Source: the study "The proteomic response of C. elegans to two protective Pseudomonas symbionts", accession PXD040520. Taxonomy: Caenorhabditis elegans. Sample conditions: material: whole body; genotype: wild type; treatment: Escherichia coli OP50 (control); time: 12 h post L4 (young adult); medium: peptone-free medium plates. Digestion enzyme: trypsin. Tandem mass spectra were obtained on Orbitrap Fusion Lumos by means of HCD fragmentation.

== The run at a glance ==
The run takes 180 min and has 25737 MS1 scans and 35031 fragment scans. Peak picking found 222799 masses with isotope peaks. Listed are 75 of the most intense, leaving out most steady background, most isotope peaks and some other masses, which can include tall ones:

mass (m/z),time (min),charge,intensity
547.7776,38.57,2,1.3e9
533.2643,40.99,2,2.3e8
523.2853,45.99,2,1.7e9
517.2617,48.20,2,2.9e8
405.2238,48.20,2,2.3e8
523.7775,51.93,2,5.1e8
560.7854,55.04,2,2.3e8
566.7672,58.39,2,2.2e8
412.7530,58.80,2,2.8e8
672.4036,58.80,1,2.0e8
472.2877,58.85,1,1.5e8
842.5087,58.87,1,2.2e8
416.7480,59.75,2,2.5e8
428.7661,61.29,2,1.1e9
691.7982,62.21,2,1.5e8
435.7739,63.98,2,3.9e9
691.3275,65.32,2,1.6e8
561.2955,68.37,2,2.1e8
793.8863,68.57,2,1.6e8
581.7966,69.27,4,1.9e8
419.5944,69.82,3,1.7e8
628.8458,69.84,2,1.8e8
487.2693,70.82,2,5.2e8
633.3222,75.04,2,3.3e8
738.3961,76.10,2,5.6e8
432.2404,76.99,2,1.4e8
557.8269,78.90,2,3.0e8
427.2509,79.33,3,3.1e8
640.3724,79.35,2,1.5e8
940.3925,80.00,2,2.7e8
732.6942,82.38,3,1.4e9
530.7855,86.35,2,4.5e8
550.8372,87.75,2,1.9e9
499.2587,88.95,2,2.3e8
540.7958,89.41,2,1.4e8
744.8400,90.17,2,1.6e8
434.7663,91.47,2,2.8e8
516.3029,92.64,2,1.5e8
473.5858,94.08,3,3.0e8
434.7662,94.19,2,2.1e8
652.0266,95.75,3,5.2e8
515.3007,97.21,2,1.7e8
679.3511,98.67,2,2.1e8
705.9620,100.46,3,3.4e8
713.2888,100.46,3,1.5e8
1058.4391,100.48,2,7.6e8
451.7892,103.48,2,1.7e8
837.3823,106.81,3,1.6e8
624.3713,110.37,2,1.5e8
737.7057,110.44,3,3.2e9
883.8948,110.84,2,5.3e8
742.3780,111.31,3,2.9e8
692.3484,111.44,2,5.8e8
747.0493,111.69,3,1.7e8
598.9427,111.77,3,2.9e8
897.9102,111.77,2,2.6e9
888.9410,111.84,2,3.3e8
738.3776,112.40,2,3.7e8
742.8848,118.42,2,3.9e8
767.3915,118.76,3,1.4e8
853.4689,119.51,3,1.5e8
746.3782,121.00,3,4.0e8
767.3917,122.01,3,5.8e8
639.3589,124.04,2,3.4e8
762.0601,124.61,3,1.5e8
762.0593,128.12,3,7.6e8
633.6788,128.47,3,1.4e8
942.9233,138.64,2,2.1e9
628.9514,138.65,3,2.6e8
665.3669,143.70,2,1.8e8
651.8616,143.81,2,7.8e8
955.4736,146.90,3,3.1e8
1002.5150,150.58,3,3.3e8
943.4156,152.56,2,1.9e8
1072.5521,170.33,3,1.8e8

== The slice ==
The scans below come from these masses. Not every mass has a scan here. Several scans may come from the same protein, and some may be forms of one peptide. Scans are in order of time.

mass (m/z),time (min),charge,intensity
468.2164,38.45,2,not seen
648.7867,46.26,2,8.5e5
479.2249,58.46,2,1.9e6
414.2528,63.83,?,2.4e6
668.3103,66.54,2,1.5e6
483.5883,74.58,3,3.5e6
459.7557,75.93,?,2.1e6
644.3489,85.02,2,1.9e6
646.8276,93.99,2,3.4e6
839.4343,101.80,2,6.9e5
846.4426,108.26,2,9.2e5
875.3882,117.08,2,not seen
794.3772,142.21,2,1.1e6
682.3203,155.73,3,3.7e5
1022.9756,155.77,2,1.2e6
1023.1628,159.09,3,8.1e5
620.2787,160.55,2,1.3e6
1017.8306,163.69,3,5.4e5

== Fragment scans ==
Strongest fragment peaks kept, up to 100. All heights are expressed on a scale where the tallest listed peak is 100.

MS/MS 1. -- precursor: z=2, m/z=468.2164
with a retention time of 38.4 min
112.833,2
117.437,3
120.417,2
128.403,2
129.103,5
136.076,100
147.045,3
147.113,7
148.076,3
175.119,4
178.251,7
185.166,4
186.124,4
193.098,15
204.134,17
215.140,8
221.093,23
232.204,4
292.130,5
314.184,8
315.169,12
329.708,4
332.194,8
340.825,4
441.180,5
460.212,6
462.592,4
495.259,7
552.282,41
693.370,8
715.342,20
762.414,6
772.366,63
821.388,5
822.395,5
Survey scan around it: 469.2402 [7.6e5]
Peak assignments: 147.113 (y1), 204.134 (y2), 332.194 (y3), 495.259 (y4), 552.282 (y5), 715.342 (y6), 772.366 (y7), 221.093 (b2), 441.180 (b4), 129.103 (y1-H2O), 186.124 (y2-H2O), 314.184 (y3-H2O), 315.169 (y3-NH3), 193.098 (a2), 292.130 (int. YQ), 136.076 (immonium Y)
Best match: YGYGYQGK
Match confidence: almost certain, 99%

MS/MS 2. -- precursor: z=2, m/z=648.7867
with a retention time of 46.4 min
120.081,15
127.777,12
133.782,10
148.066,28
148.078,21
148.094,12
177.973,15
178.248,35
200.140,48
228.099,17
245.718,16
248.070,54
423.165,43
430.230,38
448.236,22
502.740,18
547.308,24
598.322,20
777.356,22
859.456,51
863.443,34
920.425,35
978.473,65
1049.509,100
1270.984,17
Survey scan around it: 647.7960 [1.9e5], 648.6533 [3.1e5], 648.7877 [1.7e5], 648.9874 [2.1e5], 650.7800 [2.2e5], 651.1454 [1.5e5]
Peak assignments: 448.236 (y3), 547.308 (y4), 863.443 (y7), 978.473 (y8), 1049.509 (y9), 248.070 (b2)
Best match: SC(cam)ADNTTVLC(cam)R
Match confidence: almost certain, 99%

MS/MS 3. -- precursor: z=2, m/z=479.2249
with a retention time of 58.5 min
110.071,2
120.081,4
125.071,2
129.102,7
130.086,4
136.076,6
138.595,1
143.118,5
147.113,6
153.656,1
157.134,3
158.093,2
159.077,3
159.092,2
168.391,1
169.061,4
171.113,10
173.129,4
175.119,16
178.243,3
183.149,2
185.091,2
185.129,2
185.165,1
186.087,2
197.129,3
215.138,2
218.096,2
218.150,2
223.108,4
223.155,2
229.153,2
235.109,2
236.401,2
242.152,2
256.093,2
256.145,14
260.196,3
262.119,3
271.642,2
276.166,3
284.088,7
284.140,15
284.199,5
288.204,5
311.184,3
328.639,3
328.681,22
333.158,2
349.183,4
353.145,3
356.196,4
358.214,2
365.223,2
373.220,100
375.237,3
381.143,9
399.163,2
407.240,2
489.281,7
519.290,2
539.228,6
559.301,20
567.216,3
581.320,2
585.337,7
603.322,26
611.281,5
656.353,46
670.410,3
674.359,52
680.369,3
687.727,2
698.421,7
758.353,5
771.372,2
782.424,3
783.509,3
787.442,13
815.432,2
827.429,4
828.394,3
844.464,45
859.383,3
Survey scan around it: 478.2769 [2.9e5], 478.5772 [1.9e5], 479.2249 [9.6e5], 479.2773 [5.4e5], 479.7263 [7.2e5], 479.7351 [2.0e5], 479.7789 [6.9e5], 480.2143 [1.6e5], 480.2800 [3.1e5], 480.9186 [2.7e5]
Peak assignments: 175.119 (y1), 276.166 (y2), 373.220 (y3), 559.301 (y4), 656.353 (y5), 328.681 (y5(2+)), 828.394 (y7), 158.093 (y1-NH3), 356.196 (y3-NH3), 271.642 (y4-NH3(2+)), 169.061 (b2-H2O), 284.088 (b3-H2O), 381.143 (b4-H2O), 567.216 (b5-H2O), 159.077 (a2), 256.145 (int. PW-CO), 284.140 (int. PW), 159.092 (immonium W)
Best match: EGDPWPTR
Match confidence: almost certain, 99%
Looks chimeric with: LGLANNSIR, 2+, precursor 479.28. Ions: 171.113 (b2), 284.199 (b3), 288.204 (y2), 375.237 (y3), 489.281 (y4), 603.322 (y5), 674.359 (y6), 787.442 (y7), 844.464 (y8)

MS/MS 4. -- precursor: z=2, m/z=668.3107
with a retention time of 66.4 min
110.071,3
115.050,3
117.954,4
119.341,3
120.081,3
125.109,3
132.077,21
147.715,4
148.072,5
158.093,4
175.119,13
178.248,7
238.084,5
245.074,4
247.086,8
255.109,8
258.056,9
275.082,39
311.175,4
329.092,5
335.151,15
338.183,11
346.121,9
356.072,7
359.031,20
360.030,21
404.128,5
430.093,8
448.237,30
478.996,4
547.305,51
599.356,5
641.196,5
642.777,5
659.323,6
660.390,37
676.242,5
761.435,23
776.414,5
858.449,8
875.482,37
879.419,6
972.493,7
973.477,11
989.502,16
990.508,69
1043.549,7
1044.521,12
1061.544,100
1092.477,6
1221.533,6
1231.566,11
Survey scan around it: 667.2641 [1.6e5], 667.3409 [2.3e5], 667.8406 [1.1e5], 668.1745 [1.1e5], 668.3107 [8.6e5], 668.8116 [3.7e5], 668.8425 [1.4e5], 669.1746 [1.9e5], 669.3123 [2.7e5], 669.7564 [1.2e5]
Peak assignments: 175.119 (y1), 335.151 (y2), 448.237 (y3), 547.305 (y4), 660.390 (y5), 761.435 (y6), 875.482 (y7), 990.508 (y8), 1061.544 (y9), 275.082 (b2), 346.121 (b3), 676.242 (b6), 158.093 (y1-NH3), 858.449 (y7-NH3), 972.493 (y8-H2O), 973.477 (y8-NH3), 1044.521 (y9-NH3), 258.056 (b2-NH3), 329.092 (b3-NH3), 247.086 (a2)
Best match: NC(cam)ADNTIVLC(cam)R
Match confidence: almost certain, 99%

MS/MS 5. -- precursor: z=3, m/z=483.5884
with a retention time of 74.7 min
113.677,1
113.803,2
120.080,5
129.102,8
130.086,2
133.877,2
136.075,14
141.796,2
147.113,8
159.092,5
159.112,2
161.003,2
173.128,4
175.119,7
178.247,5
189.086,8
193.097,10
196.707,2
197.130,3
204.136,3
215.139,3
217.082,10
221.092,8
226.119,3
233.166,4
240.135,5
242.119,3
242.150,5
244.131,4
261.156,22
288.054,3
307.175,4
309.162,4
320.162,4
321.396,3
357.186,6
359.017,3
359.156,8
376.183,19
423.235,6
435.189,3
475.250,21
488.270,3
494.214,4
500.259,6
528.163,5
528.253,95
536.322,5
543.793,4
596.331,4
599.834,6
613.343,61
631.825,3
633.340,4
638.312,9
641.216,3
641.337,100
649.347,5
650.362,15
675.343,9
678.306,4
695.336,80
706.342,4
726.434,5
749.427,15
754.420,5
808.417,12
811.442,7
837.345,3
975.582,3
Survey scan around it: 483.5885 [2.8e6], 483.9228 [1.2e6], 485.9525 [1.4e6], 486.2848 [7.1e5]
Peak assignments: 147.113 (y1), 261.156 (y2), 376.183 (y3), 475.250 (y4), 638.312 (y5), 695.336 (y6), 808.417 (y7), 357.186 (b3), 528.253 (b5), 641.337 (b6), 754.420 (b7), 811.442 (b8), 129.102 (y1-H2O), 130.086 (y1-NH3), 244.131 (y2-NH3), 359.156 (y3-NH3), 678.306 (y6-NH3), 500.259 (a5), 613.343 (a6), 193.097 (int. GY-CO), 221.092 (int. GY), 320.162 (int. GYV), 435.189 (int. GYVD), 136.075 (immonium Y)
Best match: RAEGNLLGYVDNK
Match confidence: almost certain, 99%

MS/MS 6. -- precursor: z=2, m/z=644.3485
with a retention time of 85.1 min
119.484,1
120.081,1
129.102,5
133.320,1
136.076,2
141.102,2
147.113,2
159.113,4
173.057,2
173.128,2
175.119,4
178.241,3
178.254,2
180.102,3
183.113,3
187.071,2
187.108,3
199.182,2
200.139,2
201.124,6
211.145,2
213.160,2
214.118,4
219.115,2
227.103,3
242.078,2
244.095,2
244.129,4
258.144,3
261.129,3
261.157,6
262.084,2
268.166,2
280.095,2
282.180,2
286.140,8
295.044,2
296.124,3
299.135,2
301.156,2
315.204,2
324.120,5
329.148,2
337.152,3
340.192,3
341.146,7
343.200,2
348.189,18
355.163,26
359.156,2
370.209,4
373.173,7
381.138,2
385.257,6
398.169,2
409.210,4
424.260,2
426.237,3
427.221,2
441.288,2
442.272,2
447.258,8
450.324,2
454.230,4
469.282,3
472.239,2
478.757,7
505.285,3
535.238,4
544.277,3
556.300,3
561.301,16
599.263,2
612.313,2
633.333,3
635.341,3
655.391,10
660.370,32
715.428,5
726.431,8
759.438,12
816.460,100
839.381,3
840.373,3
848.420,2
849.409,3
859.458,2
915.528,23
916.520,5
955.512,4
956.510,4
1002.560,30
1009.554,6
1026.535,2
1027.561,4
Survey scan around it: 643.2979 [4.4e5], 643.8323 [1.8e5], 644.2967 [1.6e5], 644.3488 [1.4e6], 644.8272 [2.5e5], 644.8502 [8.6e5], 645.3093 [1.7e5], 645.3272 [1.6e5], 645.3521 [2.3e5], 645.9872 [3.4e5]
Peak assignments: 147.113 (y1), 261.157 (y3), 348.189 (y4), 447.258 (y5), 561.301 (y6), 660.370 (y7), 759.438 (y8), 816.460 (y9), 915.528 (y10), 1002.560 (y11), 173.057 (b2), 286.140 (b3), 373.173 (b4), 472.239 (b5), 129.102 (y1-H2O), 187.108 (y2-NH3), 244.129 (y3-NH3), 544.277 (y6-NH3), 355.163 (b4-H2O), 454.230 (b5-H2O), 258.144 (a3), 635.341 (prec-H2O(2+)), 173.128 (int. IS-CO), 183.113 (int. IS-H2O), 201.124 (int. IS), 214.118 (int. VN), 343.200 (int. SVGV), 370.209 (int. GVVN)
Best match: GDISVGVVNVSGGK
Match confidence: almost certain, 99%

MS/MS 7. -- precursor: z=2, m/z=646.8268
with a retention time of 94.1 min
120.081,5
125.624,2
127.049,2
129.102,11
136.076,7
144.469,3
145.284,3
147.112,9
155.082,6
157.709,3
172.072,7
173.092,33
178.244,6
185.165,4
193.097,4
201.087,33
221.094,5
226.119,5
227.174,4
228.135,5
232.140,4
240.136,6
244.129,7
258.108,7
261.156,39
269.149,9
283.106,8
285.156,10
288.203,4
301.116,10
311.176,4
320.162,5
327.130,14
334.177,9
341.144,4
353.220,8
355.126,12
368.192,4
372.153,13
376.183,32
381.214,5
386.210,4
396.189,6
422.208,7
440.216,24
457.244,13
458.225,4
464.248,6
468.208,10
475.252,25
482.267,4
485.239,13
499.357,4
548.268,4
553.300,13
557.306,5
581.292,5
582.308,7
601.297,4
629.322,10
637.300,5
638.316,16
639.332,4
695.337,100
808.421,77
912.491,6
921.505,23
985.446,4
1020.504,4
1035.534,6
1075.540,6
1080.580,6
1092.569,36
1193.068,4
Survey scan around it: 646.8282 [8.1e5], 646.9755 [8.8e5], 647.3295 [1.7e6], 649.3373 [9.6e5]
Relative to scan 5, the neutral mass is about 156.10 Da lighter. The peaks in common include that scan's y1, y2, y3, y4, y5, y6 and y7. Moved by the same mass: scan 5's b3 to 201.087 (b2 here), b5 to 372.153 (b4 here), b6 to 485.239 (b5 here).
Peak assignments: 147.112 (y1), 261.156 (y2), 376.183 (y3), 475.252 (y4), 638.316 (y5), 695.337 (y6), 808.421 (y7), 921.505 (y8), 1092.569 (y10), 201.087 (b2), 258.108 (b3), 372.153 (b4), 485.239 (b5), 129.102 (y1-H2O), 244.129 (y2-NH3), 457.244 (y4-H2O), 458.225 (y4-NH3), 1075.540 (y10-NH3), 355.126 (b4-NH3), 468.208 (b5-NH3), 581.292 (b6-NH3), 173.092 (a2), 172.072 (int. GN), 193.097 (int. GY-CO), 221.094 (int. GY), 227.174 (int. LL), 228.135 (int. NL), 283.106 (int. EGN-H2O), 285.156 (int. GNL), 301.116 (int. EGN), 320.162 (int. GYV), 334.177 (int. LGY), 136.076 (immonium Y)
Best match: AEGNLLGYVDNK
Match confidence: almost certain, 99%

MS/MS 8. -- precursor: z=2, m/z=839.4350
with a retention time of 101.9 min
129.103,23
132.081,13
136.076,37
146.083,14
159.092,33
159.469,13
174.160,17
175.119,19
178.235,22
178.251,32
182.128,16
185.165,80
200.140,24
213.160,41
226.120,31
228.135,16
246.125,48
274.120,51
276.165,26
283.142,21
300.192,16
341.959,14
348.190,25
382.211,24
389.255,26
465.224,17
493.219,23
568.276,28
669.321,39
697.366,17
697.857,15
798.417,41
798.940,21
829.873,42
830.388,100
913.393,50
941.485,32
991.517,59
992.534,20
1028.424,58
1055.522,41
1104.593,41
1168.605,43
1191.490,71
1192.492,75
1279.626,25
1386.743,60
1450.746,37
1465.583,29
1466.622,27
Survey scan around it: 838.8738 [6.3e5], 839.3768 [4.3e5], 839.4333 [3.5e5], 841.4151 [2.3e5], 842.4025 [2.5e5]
Peak assignments: 175.119 (y1), 276.165 (y2), 389.255 (y3), 941.485 (y7), 1055.522 (y8), 1168.605 (y9), 697.366 (y11(2+)), 1450.746 (y12), 228.135 (b2), 382.211 (b4), 1279.626 (y10-NH3), 1386.743 (y12-CH4SO), 200.140 (a2), 283.142 (int. GPQ), 136.076 (immonium Y)
Best match: QVGPQLNEM(ox)YIITR
Match confidence: almost certain, 99%

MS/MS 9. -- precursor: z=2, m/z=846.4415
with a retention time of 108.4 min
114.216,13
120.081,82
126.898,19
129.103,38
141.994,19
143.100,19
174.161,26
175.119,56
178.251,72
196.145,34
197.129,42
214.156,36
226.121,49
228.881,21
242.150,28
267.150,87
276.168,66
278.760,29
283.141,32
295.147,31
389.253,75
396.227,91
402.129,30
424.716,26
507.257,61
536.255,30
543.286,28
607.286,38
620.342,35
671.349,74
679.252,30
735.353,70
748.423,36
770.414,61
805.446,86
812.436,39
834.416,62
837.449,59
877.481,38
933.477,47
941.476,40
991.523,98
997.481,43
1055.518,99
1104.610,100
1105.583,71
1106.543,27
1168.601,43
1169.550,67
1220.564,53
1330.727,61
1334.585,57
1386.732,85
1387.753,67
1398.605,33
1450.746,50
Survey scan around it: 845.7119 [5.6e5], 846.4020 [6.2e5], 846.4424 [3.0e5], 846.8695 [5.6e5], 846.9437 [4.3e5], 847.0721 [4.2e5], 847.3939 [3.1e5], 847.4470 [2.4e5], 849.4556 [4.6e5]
Peak assignments: 175.119 (y1), 276.168 (y2), 389.253 (y3), 812.436 (y6), 941.476 (y7), 1055.518 (y8), 1168.601 (y9), 1450.746 (y12), 242.150 (b2), 396.227 (b4), 877.481 (y7-CH4SO), 991.523 (y8-CH4SO), 1104.610 (y9-CH4SO), 507.257 (b5-NH3), 620.342 (b6-NH3), 214.156 (a2), 837.449 (prec-H2O(2+)), 283.141 (int. GPQ)
Best match: QLGPQLNEM(ox)YIITR
Match confidence: almost certain, 99%
Looks chimeric with: FFNDGDYVQAVM(ox)DR, 2+, precursor 846.87. Ions: 295.147 (b2), 536.255 (y4), 607.286 (y5), 735.353 (y6), 834.416 (y7), 997.481 (y8), 1398.605 (y12)

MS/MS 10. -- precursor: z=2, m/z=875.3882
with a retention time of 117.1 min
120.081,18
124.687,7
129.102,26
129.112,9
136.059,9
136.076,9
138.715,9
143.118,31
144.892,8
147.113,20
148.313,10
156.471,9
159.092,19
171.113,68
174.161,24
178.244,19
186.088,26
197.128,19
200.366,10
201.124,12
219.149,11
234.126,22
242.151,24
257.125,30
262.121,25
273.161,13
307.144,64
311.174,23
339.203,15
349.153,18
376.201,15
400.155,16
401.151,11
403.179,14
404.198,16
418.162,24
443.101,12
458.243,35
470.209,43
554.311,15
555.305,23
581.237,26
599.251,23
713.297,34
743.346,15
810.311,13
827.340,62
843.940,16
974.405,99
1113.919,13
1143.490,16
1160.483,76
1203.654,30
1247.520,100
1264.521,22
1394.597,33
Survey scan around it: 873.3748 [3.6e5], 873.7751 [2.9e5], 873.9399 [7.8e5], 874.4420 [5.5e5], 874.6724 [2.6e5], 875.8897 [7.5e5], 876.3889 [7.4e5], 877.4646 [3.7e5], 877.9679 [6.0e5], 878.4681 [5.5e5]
Peak assignments: 147.113 (y1), 307.144 (y2), 470.209 (y3), 599.251 (y4), 713.297 (y5), 827.340 (y6), 974.405 (y7), 1160.483 (y8), 1247.520 (y9), 1394.597 (y10), 171.113 (b2), 242.151 (b3), 129.102 (y1-H2O), 581.237 (y4-H2O), 810.311 (y6-NH3), 143.118 (a2), 186.088 (int. AN), 234.126 (int. NF-CO), 257.125 (int. AAN), 262.121 (int. NF), 349.153 (int. NFS), 120.081 (immonium F), 136.076 (immonium Y), 159.092 (immonium W)
Best match: VAANFSWFNNEYC(cam)K
Match confidence: almost certain, 99%

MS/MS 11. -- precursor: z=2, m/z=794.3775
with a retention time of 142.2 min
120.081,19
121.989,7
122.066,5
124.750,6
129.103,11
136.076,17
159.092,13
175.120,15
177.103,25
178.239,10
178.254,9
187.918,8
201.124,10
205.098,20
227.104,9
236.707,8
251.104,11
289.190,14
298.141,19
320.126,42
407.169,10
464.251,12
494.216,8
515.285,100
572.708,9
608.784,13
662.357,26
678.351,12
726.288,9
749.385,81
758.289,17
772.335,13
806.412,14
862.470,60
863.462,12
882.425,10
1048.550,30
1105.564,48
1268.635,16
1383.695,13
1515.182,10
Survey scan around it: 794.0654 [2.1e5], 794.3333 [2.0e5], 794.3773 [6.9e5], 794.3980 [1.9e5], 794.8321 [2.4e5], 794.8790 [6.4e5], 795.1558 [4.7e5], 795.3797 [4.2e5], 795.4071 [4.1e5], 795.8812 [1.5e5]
Peak assignments: 289.190 (y3), 515.285 (y5), 662.357 (y6), 749.385 (y7), 862.470 (y8), 1048.550 (y9), 1105.564 (y10), 1268.635 (y11), 205.098 (b2), 320.126 (b3), 726.288 (b6), 129.103 (y1-H2O), 201.124 (y2-NH3), 177.103 (a2), 227.104 (int. PE), 298.141 (int. PEA), 120.081 (immonium F), 136.076 (immonium Y), 159.092 (immonium W)
Best match: GFDYGWISFPEAAK
Match confidence: almost certain, 99%

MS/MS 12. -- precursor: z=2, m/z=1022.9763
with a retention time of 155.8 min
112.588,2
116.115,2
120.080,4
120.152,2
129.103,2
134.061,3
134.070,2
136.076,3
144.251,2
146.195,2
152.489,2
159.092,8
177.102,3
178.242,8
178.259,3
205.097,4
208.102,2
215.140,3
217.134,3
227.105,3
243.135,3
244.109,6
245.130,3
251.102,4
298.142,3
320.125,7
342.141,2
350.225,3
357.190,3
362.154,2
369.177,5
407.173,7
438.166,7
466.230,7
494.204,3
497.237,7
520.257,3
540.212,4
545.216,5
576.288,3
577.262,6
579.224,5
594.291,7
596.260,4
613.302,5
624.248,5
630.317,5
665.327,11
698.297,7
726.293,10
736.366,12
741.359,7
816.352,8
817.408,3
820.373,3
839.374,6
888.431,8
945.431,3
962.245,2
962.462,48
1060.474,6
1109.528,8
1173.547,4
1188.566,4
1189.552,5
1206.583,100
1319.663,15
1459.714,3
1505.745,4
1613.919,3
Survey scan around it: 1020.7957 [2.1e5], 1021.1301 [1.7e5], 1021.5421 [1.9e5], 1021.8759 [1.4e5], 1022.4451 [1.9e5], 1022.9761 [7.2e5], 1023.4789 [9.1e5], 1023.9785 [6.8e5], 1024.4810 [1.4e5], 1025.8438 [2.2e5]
Peak assignments: 466.230 (y4), 594.291 (y5), 665.327 (y6), 736.366 (y7), 962.462 (y9), 1109.528 (y10), 1206.583 (y11), 1319.663 (y12), 1505.745 (y13), 205.097 (b2), 320.125 (b3), 540.212 (b5), 726.293 (b6), 839.374 (b7), 129.103 (y1-H2O), 577.262 (y5-NH3), 945.431 (y9-NH3), 1188.566 (y11-H2O), 1189.552 (y11-NH3), 177.102 (a2), 698.297 (a6), 217.134 (int. PF-CO), 227.105 (int. PE), 244.109 (int. GW), 245.130 (int. PF), 298.142 (int. PEA), 357.190 (int. GWI), 369.177 (int. PEAA), 407.173 (int. YGW), 497.237 (int. PEAAQ), 520.257 (int. YGWI), 613.302 (int. PFPEAA), 120.080 (immonium F), 136.076 (immonium Y), 159.092 (immonium W)
Best match: GFDYGWIPFPEAAQFGDK
Match confidence: almost certain, 99%

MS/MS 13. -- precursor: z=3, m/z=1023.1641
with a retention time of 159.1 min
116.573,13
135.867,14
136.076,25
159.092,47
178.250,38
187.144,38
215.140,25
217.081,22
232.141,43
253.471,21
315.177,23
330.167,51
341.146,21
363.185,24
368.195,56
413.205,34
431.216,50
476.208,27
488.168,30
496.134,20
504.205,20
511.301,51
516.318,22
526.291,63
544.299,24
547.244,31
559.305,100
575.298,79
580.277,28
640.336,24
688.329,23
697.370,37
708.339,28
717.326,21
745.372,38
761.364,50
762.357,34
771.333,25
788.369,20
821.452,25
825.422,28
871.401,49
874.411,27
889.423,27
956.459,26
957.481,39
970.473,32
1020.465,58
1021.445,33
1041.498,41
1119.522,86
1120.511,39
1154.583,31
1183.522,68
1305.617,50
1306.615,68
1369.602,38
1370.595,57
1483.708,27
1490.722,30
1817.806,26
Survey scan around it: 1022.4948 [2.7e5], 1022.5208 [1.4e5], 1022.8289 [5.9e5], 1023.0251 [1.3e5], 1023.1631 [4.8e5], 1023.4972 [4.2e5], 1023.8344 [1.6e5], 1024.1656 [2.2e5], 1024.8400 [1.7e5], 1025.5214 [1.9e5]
Peak assignments: 232.141 (y2), 116.573 (y2(2+)), 575.298 (y5), 761.364 (y7), 889.423 (y8), 1020.465 (y9), 1183.522 (y10), 1369.602 (y11), 215.140 (b2), 330.167 (b3), 431.216 (b4), 544.299 (b5), 315.177 (y3-CH4SO), 511.301 (y5-CH4SO), 697.370 (y7-CH4SO), 825.422 (y8-CH4SO), 956.459 (y9-CH4SO), 1119.522 (y10-CH4SO), 1305.617 (y11-CH4SO), 413.205 (b4-H2O), 526.291 (b5-H2O), 187.144 (a2), 341.146 (int. PDQ), 368.195 (int. PGVN), 580.277 (int. PGVNPD), 136.076 (immonium Y), 159.092 (immonium W), 1306.615 (y11-CH4SO iso1), 1370.595 (y11 iso1)
Best match: TLDTLPGVNPDQYVALWYMQGEPVM(ox)GR isolated at M+1
Match confidence: about even, 55%
Runners-up: TLDTLPGVNPDQYVALWYMQGEP(ox)VMGR isolated at M+1 (less likely, 30%); TLDTLPGVNPDQYVALWYM(ox)QGEPVMGR isolated at M+1 (less likely, 5%)

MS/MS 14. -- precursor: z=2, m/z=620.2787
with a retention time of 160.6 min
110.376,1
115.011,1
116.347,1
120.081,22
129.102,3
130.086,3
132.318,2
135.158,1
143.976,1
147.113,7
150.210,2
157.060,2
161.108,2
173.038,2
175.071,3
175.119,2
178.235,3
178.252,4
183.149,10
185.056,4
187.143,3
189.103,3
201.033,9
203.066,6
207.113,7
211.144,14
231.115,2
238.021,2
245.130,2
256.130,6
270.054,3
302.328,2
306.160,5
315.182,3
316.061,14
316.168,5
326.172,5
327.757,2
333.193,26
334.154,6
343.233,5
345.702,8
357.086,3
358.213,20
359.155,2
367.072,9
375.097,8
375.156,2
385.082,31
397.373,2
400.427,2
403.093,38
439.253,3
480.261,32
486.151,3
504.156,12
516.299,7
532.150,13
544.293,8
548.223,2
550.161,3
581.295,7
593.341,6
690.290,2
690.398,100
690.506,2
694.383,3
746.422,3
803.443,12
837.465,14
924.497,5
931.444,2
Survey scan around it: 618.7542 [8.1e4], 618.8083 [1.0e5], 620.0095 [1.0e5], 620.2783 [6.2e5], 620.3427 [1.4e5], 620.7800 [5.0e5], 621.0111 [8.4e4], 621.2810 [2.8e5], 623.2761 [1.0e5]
Peak assignments: 147.113 (y1), 333.193 (y2), 480.261 (y3), 593.341 (y4), 690.398 (y5), 345.702 (y5(2+)), 837.465 (y6), 924.497 (y7), 201.033 (b2), 316.061 (b3), 403.093 (b4), 550.161 (b5), 129.102 (y1-H2O), 130.086 (y1-NH3), 315.182 (y2-H2O), 316.168 (y2-NH3), 385.082 (b4-H2O), 532.150 (b5-H2O), 173.038 (a2), 375.097 (a4), 175.071 (int. DS-CO), 183.149 (int. PI-CO), 185.056 (int. DS-H2O), 203.066 (int. DS), 211.144 (int. PI), 245.130 (int. FP), 306.160 (int. FW-CO), 334.154 (int. FW), 358.213 (int. FPI), 544.293 (int. PIFW), 120.081 (immonium F)
Best match: C(pyrocam)GDSFPIFWK
Match confidence: more likely than not, 75%

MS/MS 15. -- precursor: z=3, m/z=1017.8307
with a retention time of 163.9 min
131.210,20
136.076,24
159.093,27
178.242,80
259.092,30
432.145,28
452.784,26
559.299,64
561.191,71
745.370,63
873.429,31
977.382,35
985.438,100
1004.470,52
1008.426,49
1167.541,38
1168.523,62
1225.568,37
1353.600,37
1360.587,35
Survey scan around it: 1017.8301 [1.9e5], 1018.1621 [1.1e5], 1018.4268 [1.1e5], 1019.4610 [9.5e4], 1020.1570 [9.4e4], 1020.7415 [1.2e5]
Peak assignments: 559.299 (y5), 745.370 (y7), 873.429 (y8), 1004.470 (y9), 1167.541 (y10), 1353.600 (y11), 136.076 (immonium Y), 159.093 (immonium W)
Best match: TLDTLPGVNPDQYVALWYMQGEPVMGR isolated at M+1
Match confidence: about even, 60%

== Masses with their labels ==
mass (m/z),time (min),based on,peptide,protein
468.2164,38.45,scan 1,YGYGYQGK,nsph-3.2
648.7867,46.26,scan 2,SC(cam)ADNTTVLC(cam)R,a variant or close relative of nsph-3.2
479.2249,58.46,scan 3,EGDPWPTR,nsph-3.2
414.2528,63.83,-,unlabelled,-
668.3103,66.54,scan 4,NC(cam)ADNTIVLC(cam)R,nsph-3.2
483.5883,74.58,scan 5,RAEGNLLGYVDNK,nsph-3.2
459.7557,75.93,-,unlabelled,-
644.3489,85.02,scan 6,GDISVGVVNVSGGK,a variant or close relative of nsph-3.2
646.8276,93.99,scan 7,AEGNLLGYVDNK,nsph-3.2
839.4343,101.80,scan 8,QVGPQLNEM(ox)YIITR,a variant or close relative of nsph-3.2
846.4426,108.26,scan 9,QLGPQLNEM(ox)YIITR,nsph-3.2
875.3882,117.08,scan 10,VAANFSWFNNEYC(cam)K,nsph-3.2
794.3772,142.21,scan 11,GFDYGWISFPEAAK,a variant or close relative of nsph-3.2
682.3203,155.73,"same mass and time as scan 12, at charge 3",GFDYGWIPFPEAAQFGDK,nsph-3.2
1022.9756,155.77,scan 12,GFDYGWIPFPEAAQFGDK,nsph-3.2
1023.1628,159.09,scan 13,TLDTLPGVNPDQYVALWYMQGEPVM(ox)GR isolated at M+1 (site uncertain),nsph-3.2
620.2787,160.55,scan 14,C(pyrocam)GDSFPIFWK (uncertain),"nsph-3.2, if the peptide is right"
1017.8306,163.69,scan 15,TLDTLPGVNPDQYVALWYMQGEPVMGR isolated at M+1 (uncertain),"nsph-3.2, if the peptide is right"

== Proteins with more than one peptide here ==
- Scans 1, 2, 3, 4, 5, 6, 7, 8, 9, 10, 11, 12 and 13: 13 peptides of Nematode Specific Peptide family (nsph-3.2, Q17633) or of its close relatives. Scans 14 and 15 may belong here too.